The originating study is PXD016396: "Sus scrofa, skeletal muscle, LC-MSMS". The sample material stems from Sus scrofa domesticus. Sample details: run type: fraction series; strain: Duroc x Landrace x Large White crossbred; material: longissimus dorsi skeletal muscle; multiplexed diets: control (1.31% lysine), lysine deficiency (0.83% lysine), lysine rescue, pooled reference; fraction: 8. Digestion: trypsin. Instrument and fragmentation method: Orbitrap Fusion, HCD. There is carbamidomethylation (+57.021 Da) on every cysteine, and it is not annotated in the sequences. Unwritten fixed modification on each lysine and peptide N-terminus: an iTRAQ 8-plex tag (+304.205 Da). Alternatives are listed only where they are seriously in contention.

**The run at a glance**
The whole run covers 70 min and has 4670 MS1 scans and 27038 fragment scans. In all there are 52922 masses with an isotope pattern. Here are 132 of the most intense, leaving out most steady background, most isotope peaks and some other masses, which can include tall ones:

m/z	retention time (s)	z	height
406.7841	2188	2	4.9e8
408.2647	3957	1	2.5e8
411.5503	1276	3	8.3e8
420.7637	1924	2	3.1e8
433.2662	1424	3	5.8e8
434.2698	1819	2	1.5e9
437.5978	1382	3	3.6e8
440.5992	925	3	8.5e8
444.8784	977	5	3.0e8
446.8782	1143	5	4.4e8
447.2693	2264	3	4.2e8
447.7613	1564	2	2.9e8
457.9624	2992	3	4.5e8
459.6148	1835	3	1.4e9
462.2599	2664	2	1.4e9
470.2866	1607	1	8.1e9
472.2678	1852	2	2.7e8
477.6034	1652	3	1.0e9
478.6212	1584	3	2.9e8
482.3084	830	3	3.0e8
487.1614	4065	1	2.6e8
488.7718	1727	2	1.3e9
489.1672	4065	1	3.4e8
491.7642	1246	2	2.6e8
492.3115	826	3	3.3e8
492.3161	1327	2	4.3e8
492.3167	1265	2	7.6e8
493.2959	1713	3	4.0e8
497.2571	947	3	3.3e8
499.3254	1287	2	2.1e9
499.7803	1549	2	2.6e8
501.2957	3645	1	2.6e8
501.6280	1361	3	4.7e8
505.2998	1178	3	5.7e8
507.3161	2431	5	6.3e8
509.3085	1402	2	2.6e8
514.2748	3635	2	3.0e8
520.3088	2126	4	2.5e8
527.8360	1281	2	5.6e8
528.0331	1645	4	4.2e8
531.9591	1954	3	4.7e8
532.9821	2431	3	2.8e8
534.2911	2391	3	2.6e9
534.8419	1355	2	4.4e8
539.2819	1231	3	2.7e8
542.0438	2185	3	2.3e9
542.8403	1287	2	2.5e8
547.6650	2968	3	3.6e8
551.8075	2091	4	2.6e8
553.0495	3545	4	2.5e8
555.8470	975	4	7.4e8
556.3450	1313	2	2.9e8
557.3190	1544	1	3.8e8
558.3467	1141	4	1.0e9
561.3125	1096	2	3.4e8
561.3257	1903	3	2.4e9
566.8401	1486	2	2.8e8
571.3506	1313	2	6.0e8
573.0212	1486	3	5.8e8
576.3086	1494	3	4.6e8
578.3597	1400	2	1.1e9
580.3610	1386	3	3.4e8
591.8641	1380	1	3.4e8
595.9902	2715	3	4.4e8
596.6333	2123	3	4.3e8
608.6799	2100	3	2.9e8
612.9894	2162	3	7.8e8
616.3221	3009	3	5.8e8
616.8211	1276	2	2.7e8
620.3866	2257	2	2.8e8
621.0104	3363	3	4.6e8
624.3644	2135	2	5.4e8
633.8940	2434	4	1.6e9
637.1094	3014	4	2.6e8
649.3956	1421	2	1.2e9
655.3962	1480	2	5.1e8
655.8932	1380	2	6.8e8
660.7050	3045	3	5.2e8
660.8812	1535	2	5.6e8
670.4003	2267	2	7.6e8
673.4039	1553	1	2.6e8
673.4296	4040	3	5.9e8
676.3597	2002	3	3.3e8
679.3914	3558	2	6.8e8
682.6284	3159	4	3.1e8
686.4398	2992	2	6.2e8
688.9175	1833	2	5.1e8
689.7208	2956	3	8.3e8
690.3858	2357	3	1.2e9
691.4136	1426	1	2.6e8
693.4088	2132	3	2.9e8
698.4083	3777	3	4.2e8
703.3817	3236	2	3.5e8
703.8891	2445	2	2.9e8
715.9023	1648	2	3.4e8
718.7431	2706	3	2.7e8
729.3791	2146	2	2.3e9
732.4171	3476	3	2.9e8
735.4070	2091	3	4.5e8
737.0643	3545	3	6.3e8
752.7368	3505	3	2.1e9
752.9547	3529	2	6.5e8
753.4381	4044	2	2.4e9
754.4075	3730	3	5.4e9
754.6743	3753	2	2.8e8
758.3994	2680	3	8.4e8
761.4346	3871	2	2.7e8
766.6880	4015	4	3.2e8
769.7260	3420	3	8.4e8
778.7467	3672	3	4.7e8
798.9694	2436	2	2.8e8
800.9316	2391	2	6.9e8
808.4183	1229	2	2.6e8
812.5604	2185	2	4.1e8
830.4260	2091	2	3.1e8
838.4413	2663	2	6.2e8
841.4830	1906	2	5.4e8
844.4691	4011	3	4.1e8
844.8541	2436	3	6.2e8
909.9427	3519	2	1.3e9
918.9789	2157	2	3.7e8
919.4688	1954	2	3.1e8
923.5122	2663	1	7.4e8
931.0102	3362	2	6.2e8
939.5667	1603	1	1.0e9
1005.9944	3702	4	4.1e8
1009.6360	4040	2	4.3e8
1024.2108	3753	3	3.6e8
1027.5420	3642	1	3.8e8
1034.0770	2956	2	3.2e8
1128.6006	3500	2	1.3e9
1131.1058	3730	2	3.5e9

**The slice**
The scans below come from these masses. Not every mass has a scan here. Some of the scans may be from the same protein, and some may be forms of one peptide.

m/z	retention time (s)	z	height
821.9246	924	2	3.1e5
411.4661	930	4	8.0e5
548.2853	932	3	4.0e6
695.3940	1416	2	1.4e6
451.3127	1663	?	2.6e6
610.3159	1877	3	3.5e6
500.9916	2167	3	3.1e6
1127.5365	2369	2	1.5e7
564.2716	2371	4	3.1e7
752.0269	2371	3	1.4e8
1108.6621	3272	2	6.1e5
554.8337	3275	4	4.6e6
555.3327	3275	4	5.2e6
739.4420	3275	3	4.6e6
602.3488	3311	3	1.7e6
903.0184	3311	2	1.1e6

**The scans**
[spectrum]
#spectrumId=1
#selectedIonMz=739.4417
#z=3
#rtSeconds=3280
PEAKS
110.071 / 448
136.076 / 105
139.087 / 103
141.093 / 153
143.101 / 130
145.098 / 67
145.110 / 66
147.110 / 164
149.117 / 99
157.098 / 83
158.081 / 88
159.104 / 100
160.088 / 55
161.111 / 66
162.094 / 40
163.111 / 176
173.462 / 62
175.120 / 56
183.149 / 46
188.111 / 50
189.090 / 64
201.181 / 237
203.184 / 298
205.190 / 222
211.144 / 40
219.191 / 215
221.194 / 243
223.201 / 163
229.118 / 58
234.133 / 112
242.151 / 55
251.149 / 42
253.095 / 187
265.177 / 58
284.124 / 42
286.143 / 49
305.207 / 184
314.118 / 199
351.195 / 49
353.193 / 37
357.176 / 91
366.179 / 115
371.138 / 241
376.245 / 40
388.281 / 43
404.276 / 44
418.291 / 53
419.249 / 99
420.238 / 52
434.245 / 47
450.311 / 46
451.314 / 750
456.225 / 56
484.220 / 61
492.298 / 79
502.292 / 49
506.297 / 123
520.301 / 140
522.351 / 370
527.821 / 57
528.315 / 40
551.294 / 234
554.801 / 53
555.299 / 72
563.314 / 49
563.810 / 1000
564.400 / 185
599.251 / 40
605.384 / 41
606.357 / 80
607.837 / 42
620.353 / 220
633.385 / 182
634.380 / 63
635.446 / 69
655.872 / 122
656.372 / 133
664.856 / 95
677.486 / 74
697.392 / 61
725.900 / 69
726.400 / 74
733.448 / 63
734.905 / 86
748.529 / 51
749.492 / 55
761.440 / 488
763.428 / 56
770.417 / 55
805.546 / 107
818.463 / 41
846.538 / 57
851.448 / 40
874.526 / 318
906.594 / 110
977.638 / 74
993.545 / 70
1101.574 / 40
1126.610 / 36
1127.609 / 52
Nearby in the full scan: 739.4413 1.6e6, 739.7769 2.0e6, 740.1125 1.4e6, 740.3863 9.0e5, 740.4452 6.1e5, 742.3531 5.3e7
Peak labels:
y1 +K: 451.314
y2 +L: 564.400
y3 +L: 677.486
y4 +A: 748.529
y5 +G: 805.546
y6 +T: 906.594
y7 +A: 977.638
b1 +N: 419.249
b2 +T: 520.301
b3 +L: 633.385
b4 +Q: 761.440
b5 +L: 874.526
b6++ +H: 506.297
b7 +D: 1126.610
b7++: 563.810
b8++ +L: 620.353
b9++ +A: 655.872
b11++ +TG: 734.905
b12++ +A: 770.417
b2-H2O: 502.292
b7-H2O++: 554.801
b7-NH3++: 555.299
b10-H2O++: 697.392
b11-H2O++: 725.900
b11-NH3++: 726.400
b13-NH3++: 818.463
a3: 605.384
a5: 846.538
p-H2O+++: 733.448
int(DL): 229.118
int(LQ): 242.151
int(LH): 251.149
int(LHD): 366.179
immonium H: 110.071
b9++ 13C: 656.372
Call: NTLQLHDLATGALLK
P(correct): 0.99
From: Prolyl endopeptidase (PREP, P23687)

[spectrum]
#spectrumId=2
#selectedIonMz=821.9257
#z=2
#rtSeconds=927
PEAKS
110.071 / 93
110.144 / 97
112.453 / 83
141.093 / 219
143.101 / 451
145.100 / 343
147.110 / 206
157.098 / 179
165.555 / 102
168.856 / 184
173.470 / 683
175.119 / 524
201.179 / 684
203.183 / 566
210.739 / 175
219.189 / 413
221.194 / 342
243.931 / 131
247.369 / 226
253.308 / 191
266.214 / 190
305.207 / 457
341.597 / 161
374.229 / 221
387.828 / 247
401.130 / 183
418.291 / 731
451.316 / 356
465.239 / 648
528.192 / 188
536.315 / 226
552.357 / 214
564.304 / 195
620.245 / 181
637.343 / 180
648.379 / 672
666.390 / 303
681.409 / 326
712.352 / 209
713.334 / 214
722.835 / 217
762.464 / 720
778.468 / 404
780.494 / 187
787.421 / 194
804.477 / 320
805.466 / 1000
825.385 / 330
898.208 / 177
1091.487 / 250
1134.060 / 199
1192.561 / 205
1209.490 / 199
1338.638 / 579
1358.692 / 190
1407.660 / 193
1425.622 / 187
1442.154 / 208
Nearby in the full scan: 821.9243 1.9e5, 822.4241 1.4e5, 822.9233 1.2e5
Peak labels:
y1 +K: 451.316
y2 +T: 552.357
y3 +E: 681.409
b1 +C: 465.239
b2 +V: 564.304
b4 +TC: 825.385
b6 +HE: 1091.487
b7 +T: 1192.561
a2: 536.315
immonium H: 110.071
Call: CVTCHETK
P(correct): 0.99
From: Four and a half LIM domains protein 1 (F6PXR6)

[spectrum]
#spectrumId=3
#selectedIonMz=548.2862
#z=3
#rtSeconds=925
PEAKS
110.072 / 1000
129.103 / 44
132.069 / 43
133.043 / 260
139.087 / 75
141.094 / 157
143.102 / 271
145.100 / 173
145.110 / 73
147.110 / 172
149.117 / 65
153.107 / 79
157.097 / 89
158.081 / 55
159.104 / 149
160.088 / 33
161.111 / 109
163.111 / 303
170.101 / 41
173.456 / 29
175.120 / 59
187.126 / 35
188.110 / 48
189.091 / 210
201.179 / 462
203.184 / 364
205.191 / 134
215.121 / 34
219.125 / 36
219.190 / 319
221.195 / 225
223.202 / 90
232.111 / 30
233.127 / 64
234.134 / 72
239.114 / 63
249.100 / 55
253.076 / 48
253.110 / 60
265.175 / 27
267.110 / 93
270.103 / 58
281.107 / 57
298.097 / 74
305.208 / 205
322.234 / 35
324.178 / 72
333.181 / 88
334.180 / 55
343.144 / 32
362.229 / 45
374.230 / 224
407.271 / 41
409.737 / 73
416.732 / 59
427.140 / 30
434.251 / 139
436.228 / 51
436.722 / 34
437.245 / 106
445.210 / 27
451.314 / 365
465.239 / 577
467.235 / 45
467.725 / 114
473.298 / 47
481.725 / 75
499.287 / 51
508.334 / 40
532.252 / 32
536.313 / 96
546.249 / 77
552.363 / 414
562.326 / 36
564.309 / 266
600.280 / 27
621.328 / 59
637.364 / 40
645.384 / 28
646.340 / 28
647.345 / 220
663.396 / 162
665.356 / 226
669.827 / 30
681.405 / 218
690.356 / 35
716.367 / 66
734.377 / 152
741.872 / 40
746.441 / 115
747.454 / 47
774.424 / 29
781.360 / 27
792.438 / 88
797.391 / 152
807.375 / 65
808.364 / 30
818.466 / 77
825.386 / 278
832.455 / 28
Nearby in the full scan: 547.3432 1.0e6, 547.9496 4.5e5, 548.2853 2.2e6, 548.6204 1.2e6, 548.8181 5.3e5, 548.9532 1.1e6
Same neutral mass as scan 2, in a different charge state and at about the same time. The peaks in common include scan 2's b1, b2, b4, y1, y2 and y3.
Peak labels:
y1 +K: 451.314
y2 +T: 552.363
y3 +E: 681.405
y4 +H: 818.466
y4++: 409.737
b1 +C: 465.239
b2 +V: 564.309
b3 +T: 665.356
b4 +C: 825.386
b5++ +H: 481.725
b6++ +E: 546.249
y3-H2O: 663.396
b3-H2O: 647.345
b4-H2O: 807.375
a1: 437.245
a2: 536.313
a3: 637.364
a4: 797.391
int(CHE): 427.140
immonium H: 110.072
immonium C(cam): 133.043
Call: CVTCHETK
P(correct): 0.99
From: Four and a half LIM domains protein 1 (F6PXR6)

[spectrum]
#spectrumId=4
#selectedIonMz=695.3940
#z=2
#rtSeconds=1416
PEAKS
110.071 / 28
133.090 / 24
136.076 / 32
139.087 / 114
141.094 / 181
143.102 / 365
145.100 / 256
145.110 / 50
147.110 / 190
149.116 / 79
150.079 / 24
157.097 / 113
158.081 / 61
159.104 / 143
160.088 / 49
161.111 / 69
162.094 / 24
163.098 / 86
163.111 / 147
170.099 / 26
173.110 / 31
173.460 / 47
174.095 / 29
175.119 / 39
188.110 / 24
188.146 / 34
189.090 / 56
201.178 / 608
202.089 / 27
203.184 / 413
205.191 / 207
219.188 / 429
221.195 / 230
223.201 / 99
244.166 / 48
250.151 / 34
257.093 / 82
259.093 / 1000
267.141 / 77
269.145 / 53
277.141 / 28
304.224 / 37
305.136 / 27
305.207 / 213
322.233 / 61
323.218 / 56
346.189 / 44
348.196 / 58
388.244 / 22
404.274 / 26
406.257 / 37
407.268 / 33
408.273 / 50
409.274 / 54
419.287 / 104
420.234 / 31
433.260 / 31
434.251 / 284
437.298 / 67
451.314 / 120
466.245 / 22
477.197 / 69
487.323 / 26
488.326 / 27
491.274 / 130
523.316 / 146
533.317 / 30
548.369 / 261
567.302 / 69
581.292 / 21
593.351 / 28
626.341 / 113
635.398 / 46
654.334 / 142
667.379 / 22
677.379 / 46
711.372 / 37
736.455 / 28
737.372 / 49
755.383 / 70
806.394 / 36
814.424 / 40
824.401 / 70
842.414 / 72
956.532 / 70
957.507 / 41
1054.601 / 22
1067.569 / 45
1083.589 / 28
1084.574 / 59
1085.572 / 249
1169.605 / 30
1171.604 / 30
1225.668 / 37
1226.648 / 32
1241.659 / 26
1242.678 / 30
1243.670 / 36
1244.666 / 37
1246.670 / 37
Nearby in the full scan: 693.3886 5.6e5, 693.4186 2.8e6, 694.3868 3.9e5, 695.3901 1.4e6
Peak labels:
y1 +K: 451.314
y2 +P: 548.369
y3 +S: 635.398
y4 +T: 736.455
y6 +GY: 956.532
b1 +E: 434.251
b2 +G: 491.274
b3 +Y: 654.334
b4 +T: 755.383
b5 +S: 842.414
b4-H2O: 737.372
b5-H2O: 824.401
a1: 406.257
a3: 626.341
a5: 814.424
immonium Y: 136.076
Call: EGYTSPK
P(correct): 0.99
From: Prolyl endopeptidase (PREP, P23687)

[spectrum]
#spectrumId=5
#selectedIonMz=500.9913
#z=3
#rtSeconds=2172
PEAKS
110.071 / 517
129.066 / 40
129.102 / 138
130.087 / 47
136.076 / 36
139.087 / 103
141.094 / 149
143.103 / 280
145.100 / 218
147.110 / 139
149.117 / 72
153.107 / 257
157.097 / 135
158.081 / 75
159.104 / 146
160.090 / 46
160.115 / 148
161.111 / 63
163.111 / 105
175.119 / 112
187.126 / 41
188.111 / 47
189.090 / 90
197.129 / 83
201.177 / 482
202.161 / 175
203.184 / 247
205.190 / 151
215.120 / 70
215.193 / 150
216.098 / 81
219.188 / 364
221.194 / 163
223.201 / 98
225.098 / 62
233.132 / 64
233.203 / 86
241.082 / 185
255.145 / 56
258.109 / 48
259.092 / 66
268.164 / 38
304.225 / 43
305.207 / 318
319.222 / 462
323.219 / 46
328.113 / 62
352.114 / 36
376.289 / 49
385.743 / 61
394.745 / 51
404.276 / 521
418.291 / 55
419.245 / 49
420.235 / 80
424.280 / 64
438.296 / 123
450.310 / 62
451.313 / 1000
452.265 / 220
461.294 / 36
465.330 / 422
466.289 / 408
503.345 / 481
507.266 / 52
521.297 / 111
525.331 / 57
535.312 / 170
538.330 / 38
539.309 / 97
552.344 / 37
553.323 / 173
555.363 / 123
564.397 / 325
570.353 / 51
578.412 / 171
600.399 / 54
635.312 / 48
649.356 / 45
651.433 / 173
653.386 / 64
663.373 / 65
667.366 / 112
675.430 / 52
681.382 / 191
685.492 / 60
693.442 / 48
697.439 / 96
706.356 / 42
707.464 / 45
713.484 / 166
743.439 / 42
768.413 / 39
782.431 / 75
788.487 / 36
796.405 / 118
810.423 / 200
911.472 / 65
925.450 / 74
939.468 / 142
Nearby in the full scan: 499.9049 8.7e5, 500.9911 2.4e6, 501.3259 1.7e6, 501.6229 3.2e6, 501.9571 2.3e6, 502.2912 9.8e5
Peak labels:
y1 +K: 451.313
y2 +L: 564.397
y3 +S: 651.433
y4 +H: 788.487
y4++: 394.745
b1 +V: 404.276
b2 +V: 503.345
b3 +P: 600.399
b4 +L: 713.484
y4-H2O++: 385.743
a1: 376.289
immonium H: 110.071
Call: VVPLHSLK
P(correct): 0.99
From: Prolyl endopeptidase (PREP, P23687)

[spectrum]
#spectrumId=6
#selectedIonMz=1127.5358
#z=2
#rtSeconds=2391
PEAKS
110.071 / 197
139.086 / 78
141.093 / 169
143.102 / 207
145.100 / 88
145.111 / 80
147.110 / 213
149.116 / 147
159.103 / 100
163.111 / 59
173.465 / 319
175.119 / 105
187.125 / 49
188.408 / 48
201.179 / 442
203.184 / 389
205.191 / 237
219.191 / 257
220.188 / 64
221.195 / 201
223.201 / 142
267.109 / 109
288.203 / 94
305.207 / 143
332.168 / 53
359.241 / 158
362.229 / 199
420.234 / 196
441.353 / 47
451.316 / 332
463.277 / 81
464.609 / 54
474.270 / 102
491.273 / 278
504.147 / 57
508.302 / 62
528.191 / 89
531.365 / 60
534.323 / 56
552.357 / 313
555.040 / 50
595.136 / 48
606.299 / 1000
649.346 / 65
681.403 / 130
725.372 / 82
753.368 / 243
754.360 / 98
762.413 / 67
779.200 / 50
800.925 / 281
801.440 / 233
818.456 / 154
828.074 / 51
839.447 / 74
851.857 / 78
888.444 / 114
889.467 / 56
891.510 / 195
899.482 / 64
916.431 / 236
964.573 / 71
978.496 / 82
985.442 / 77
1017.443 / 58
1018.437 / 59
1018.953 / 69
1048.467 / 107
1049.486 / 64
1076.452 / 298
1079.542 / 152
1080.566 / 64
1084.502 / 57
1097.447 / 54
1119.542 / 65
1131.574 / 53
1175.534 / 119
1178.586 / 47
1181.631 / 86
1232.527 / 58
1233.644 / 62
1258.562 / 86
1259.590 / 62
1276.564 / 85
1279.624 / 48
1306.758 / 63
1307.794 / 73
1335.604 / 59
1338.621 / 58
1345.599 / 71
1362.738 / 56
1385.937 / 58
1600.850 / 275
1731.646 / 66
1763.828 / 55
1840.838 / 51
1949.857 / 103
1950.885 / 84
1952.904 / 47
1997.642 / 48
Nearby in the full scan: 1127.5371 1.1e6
Compared with scan 2, the neutral mass is about 611.22 Da heavier. The peaks in common include scan 2's y1, y2 and y3. Moved by the same mass: that scan's b1 to 1076.452 (b6 here), b2 to 1175.534 (b7 here).
Peak labels:
y1 +K: 451.316
y2 +T: 552.357
y3 +E: 681.403
y4 +H: 818.456
y5 +C: 978.496
y6 +T: 1079.542
y7 +V: 1178.586
y8 +C: 1338.621
y11 +DFY: 1763.828
b1 +G: 362.229
b2 +E: 491.273
b3 +D: 606.299
b4 +F: 753.368
b5 +Y: 916.431
b6 +C: 1076.452
b7 +V: 1175.534
b8 +T: 1276.564
b11++ +CHE: 851.857
y4-NH3: 801.440
b8-H2O: 1258.562
a2: 463.277
a4: 725.372
a6: 1048.467
immonium H: 110.071
Call: GEDFYCVTCHETK
P(correct): 0.99
From: Four and a half LIM domains protein 1 (F6PXR6)

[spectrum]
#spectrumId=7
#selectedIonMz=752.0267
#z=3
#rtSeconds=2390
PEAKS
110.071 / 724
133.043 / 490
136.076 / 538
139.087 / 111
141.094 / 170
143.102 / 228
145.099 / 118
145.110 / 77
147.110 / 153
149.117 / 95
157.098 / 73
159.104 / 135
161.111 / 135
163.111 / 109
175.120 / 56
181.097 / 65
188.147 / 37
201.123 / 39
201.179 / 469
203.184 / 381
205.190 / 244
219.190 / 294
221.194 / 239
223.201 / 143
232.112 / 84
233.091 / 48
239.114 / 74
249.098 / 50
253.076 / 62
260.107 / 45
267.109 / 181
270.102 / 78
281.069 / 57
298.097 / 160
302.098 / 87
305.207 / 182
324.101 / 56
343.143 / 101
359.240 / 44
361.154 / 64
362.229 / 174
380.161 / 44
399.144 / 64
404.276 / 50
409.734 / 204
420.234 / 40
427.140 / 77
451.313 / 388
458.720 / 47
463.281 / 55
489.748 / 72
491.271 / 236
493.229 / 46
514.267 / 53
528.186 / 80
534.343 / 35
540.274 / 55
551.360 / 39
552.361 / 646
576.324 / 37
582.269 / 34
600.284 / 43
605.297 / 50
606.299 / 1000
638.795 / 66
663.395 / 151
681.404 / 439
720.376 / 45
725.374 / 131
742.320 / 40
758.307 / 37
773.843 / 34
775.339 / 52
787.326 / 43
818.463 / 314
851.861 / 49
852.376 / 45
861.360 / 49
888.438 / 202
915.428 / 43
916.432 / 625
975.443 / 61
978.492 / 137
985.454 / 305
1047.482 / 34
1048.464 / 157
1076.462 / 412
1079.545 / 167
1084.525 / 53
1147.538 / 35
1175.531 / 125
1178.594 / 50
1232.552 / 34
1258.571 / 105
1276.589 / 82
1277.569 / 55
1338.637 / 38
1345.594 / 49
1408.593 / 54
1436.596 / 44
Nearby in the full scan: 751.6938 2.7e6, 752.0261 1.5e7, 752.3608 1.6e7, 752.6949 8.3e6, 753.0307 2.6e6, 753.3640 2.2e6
The same neutral mass as scan 6, at another charge and at about the same time. The peaks in common include that scan's y1, y2, y3, y4, y5, y6, y7 and y8.
Peak labels:
y1 +K: 451.313
y2 +T: 552.361
y3 +E: 681.404
y4 +H: 818.463
y4++: 409.734
y5 +C: 978.492
y5++: 489.748
y6 +T: 1079.545
y6++: 540.274
y7 +V: 1178.594
y8 +C: 1338.637
b1 +G: 362.229
b2 +E: 491.271
b3 +D: 606.299
b5 +FY: 916.432
b6 +C: 1076.462
b7 +V: 1175.531
b8 +T: 1276.589
b9 +C: 1436.596
b10++ +H: 787.326
b11++ +E: 851.861
y2-H2O: 534.343
y3-H2O: 663.395
b8-H2O: 1258.571
a2: 463.281
a5: 888.438
a6: 1048.464
a7: 1147.538
int(VT): 201.123
int(CV-CO): 232.112
int(HE-CO): 239.114
int(HE-H2O): 249.098
int(CV): 260.107
int(HE): 267.109
int(CH-CO): 270.102
int(CH): 298.097
int(YC): 324.101
int(CVT-H2O): 343.143
int(CVT): 361.154
int(TCH): 399.144
int(TCHE): 528.186
immonium H: 110.071
immonium C(cam): 133.043
immonium Y: 136.076
Call: GEDFYCVTCHETK
P(correct): 0.99
From: Four and a half LIM domains protein 1 (F6PXR6)

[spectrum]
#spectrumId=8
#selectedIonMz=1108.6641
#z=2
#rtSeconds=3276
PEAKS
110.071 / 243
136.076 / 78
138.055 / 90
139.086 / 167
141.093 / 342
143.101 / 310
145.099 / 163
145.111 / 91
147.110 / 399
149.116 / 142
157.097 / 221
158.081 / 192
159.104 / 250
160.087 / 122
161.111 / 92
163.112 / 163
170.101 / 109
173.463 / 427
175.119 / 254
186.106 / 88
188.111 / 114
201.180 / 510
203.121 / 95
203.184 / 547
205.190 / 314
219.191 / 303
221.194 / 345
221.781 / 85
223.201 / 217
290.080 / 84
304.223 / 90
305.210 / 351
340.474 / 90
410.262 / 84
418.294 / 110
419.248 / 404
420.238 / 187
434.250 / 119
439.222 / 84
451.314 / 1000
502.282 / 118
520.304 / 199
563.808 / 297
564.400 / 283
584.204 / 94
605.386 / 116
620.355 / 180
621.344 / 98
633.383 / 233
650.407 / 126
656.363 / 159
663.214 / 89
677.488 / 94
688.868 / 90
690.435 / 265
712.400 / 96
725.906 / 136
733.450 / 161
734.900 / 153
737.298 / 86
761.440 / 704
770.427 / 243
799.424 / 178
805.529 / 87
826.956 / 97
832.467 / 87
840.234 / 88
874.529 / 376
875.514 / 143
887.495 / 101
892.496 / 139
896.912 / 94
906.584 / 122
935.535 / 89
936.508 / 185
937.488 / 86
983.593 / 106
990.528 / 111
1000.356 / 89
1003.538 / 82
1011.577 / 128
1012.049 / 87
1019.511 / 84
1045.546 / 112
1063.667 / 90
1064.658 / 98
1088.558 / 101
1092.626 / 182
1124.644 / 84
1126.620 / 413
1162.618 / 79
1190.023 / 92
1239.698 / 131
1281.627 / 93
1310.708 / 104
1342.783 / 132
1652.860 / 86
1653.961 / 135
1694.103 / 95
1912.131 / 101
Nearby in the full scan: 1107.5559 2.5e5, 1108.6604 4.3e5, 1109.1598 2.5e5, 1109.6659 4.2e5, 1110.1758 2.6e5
The same neutral mass as scan 1, at another charge and at about the same time. Recurring here: scan 1's b8++, b11++, b12++, y1, y2, y3, y5 and y6.
Peak labels:
y1 +K: 451.314
y2 +L: 564.400
y3 +L: 677.488
y5 +GA: 805.529
y6 +T: 906.584
y10: 1342.783
b1 +N: 419.248
b2 +T: 520.304
b3 +L: 633.383
b4 +Q: 761.440
b5 +L: 874.529
b6 +H: 1011.577
b7 +D: 1126.620
b7++: 563.808
b8 +L: 1239.698
b8++: 620.355
b9 +A: 1310.708
b11++ +TG: 734.900
b12++ +A: 770.427
b13++ +L: 826.956
b2-H2O: 502.282
b11-H2O++: 725.906
a3: 605.386
a4: 733.450
a6: 983.593
immonium H: 110.071
cleaved tag: 305.210
Call: NTLQLHDLATGALLK
P(correct): 0.99
From: Prolyl endopeptidase (PREP, P23687)

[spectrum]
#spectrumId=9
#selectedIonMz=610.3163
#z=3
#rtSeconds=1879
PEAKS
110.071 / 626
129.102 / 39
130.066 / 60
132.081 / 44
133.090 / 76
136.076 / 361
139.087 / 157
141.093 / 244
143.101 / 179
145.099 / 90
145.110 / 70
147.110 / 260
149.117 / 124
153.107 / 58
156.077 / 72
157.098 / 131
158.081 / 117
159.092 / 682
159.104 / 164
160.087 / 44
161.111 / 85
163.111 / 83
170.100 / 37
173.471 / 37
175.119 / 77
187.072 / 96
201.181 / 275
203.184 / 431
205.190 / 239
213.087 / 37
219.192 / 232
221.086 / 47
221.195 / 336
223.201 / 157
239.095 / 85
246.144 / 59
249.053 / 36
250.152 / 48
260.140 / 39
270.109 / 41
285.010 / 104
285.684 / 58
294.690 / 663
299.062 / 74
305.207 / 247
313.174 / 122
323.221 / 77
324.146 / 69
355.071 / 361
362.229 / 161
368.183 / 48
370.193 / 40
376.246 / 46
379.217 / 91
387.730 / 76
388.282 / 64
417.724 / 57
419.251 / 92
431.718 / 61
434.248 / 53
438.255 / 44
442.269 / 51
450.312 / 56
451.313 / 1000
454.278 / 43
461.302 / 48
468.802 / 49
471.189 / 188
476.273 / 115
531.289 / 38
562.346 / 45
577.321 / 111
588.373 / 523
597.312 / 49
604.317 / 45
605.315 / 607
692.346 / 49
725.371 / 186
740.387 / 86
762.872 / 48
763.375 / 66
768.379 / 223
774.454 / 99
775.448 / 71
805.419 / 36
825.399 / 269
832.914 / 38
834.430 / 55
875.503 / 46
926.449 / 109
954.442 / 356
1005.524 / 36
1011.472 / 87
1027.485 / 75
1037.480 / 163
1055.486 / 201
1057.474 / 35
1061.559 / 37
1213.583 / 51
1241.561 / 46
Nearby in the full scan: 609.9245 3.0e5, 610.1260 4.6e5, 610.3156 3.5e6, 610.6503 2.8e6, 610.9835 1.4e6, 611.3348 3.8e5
Peak labels:
y1 +K: 451.313
y2 +H: 588.373
y2++: 294.690
y3 +W: 774.454
y3++: 387.730
y4 +T: 875.503
y4++: 438.255
y6 +GE: 1061.559
y6++: 531.289
b1 +G: 362.229
b2 +G: 419.251
b3 +G: 476.273
b4 +E: 605.315
b5 +Y: 768.379
b6 +G: 825.399
b7 +E: 954.442
b8 +T: 1055.486
b9 +W: 1241.561
y3-NH3++: 379.217
b8-H2O: 1037.480
a4: 577.321
a5: 740.387
a7: 926.449
a8: 1027.485
p-H2O+++: 604.317
int(GE): 187.072
int(WH): 324.146
immonium H: 110.071
immonium Y: 136.076
immonium W: 159.092
Call: GGGEYGETWHK
P(correct): 0.99
From: Prolyl endopeptidase (PREP, P23687)

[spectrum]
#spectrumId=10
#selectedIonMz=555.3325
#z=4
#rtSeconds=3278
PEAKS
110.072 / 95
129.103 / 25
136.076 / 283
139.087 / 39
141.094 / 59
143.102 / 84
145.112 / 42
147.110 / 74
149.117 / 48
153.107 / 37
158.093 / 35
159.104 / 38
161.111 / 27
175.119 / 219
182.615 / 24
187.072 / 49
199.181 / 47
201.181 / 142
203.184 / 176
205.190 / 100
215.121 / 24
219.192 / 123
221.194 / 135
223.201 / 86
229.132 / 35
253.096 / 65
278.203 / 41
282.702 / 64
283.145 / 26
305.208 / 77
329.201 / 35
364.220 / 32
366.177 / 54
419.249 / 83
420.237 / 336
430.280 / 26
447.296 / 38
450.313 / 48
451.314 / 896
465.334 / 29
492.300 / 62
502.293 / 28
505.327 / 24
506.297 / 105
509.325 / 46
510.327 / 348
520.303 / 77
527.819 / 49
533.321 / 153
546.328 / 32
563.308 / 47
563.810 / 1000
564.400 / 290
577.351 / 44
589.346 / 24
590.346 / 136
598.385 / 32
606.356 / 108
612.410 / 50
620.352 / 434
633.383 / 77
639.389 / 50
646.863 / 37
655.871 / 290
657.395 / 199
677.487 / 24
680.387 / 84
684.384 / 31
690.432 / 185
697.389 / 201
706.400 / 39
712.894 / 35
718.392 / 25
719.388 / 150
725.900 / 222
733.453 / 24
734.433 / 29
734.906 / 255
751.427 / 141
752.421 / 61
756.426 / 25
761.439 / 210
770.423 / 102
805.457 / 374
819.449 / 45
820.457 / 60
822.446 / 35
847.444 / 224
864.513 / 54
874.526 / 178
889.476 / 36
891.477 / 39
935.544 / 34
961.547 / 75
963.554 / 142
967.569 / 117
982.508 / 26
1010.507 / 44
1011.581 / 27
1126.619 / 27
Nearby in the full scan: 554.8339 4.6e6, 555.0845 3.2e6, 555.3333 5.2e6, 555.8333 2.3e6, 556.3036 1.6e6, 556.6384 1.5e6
Peak labels:
y1 +K: 451.314
y2 +L: 564.400
y2++: 282.702
y3 +L: 677.487
b1 +N: 419.249
b2 +T: 520.303
b3 +L: 633.383
b4 +Q: 761.439
b5 +L: 874.526
b6 +H: 1011.581
b6++: 506.297
b7 +D: 1126.619
b7++: 563.810
b8++ +L: 620.352
b9++ +A: 655.871
b10++ +T: 706.400
b11++ +G: 734.906
b12++ +A: 770.423
b2-H2O: 502.293
b9-H2O++: 646.863
b10-H2O++: 697.389
b11-H2O++: 725.900
a2: 492.300
a4: 733.453
int(LHD): 366.177
immonium H: 110.072
Call: NTLQLHDLATGALLK as its M+2 isotope
P(correct): 0.99
From: Prolyl endopeptidase (PREP, P23687)

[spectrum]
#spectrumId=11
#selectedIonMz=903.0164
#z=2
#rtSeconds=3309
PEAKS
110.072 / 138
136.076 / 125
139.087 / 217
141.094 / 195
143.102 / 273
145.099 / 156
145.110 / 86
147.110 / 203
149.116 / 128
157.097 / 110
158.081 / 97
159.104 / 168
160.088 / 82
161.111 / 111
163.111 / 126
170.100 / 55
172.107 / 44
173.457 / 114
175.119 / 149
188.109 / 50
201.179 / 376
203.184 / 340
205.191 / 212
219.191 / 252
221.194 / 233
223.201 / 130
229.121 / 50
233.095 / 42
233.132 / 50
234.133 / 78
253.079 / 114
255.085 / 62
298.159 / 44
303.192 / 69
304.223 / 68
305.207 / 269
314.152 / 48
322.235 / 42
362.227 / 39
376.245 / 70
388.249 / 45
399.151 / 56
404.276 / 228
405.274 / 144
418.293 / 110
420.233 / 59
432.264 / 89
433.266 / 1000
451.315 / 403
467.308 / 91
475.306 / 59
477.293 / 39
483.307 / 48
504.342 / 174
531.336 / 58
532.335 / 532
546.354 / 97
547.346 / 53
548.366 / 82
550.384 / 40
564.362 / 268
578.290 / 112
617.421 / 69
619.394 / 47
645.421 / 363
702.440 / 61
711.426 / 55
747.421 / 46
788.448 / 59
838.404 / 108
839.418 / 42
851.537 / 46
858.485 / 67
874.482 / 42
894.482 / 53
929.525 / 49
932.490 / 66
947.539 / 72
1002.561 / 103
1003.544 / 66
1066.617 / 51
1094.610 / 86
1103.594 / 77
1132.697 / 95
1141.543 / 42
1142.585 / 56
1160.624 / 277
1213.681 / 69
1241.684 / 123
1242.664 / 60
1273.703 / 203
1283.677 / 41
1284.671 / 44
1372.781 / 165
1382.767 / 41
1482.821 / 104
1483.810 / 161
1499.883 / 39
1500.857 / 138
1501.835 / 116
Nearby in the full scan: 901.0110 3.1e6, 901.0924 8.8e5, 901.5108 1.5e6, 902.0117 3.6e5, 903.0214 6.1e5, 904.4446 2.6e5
Peak labels:
y1 +K: 451.315
y2 +P(+15.99): 564.362
y3 +F: 711.426
y4 +F: 858.485
y6 +GS: 1002.561
y7 +T: 1103.594
y8 +G: 1160.624
y9 +I: 1273.703
y10 +V: 1372.781
b1 +Q: 433.266
b2 +V: 532.335
b3 +I: 645.421
b4 +G: 702.440
b7 +TGS: 947.539
b8 +F: 1094.610
b9 +F: 1241.684
y2-H2O: 546.354
b7-H2O: 929.525
a1: 405.274
a2: 504.342
a3: 617.421
a8: 1066.617
a9: 1213.681
Call: QVIGTGSFFP(+15.99)K
P(correct): 0.90
From: Four and a half LIM domains protein 1 (F6PXR6)

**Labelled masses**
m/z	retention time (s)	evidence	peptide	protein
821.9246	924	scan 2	CVTCHETK	Four and a half LIM domains protein 1 (F6PXR6)
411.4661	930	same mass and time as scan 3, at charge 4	CVTCHETK	Four and a half LIM domains protein 1 (F6PXR6)
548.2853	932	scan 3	CVTCHETK	Four and a half LIM domains protein 1 (F6PXR6)
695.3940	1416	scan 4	EGYTSPK	PREP
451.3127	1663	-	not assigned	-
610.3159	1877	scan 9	GGGEYGETWHK	PREP
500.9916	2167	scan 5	VVPLHSLK	PREP
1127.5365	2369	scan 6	GEDFYCVTCHETK	Four and a half LIM domains protein 1 (F6PXR6)
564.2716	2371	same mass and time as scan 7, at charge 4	GEDFYCVTCHETK	Four and a half LIM domains protein 1 (F6PXR6)
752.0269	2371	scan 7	GEDFYCVTCHETK	Four and a half LIM domains protein 1 (F6PXR6)
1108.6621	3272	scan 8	NTLQLHDLATGALLK	PREP
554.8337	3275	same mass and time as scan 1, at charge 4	NTLQLHDLATGALLK	PREP
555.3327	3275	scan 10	NTLQLHDLATGALLK as its M+2 isotope	PREP
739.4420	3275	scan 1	NTLQLHDLATGALLK	PREP
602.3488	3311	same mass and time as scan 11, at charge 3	QVIGTGSFFP(+15.99)K	Four and a half LIM domains protein 1 (F6PXR6)
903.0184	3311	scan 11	QVIGTGSFFP(+15.99)K	Four and a half LIM domains protein 1 (F6PXR6)

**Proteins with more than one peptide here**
- Scans 1, 4, 5, 8, 9 and 10: 4 peptides of Prolyl endopeptidase (PREP, P23687). These scans cover residues 359-373, 506-516, 540-546 and 644-651 of its 710 residues.
- Scans 2, 3, 6, 7 and 11: 3 peptides of Four and a half LIM domains protein 1 (F6PXR6). These scans cover residues 178-201 of its 324 residues.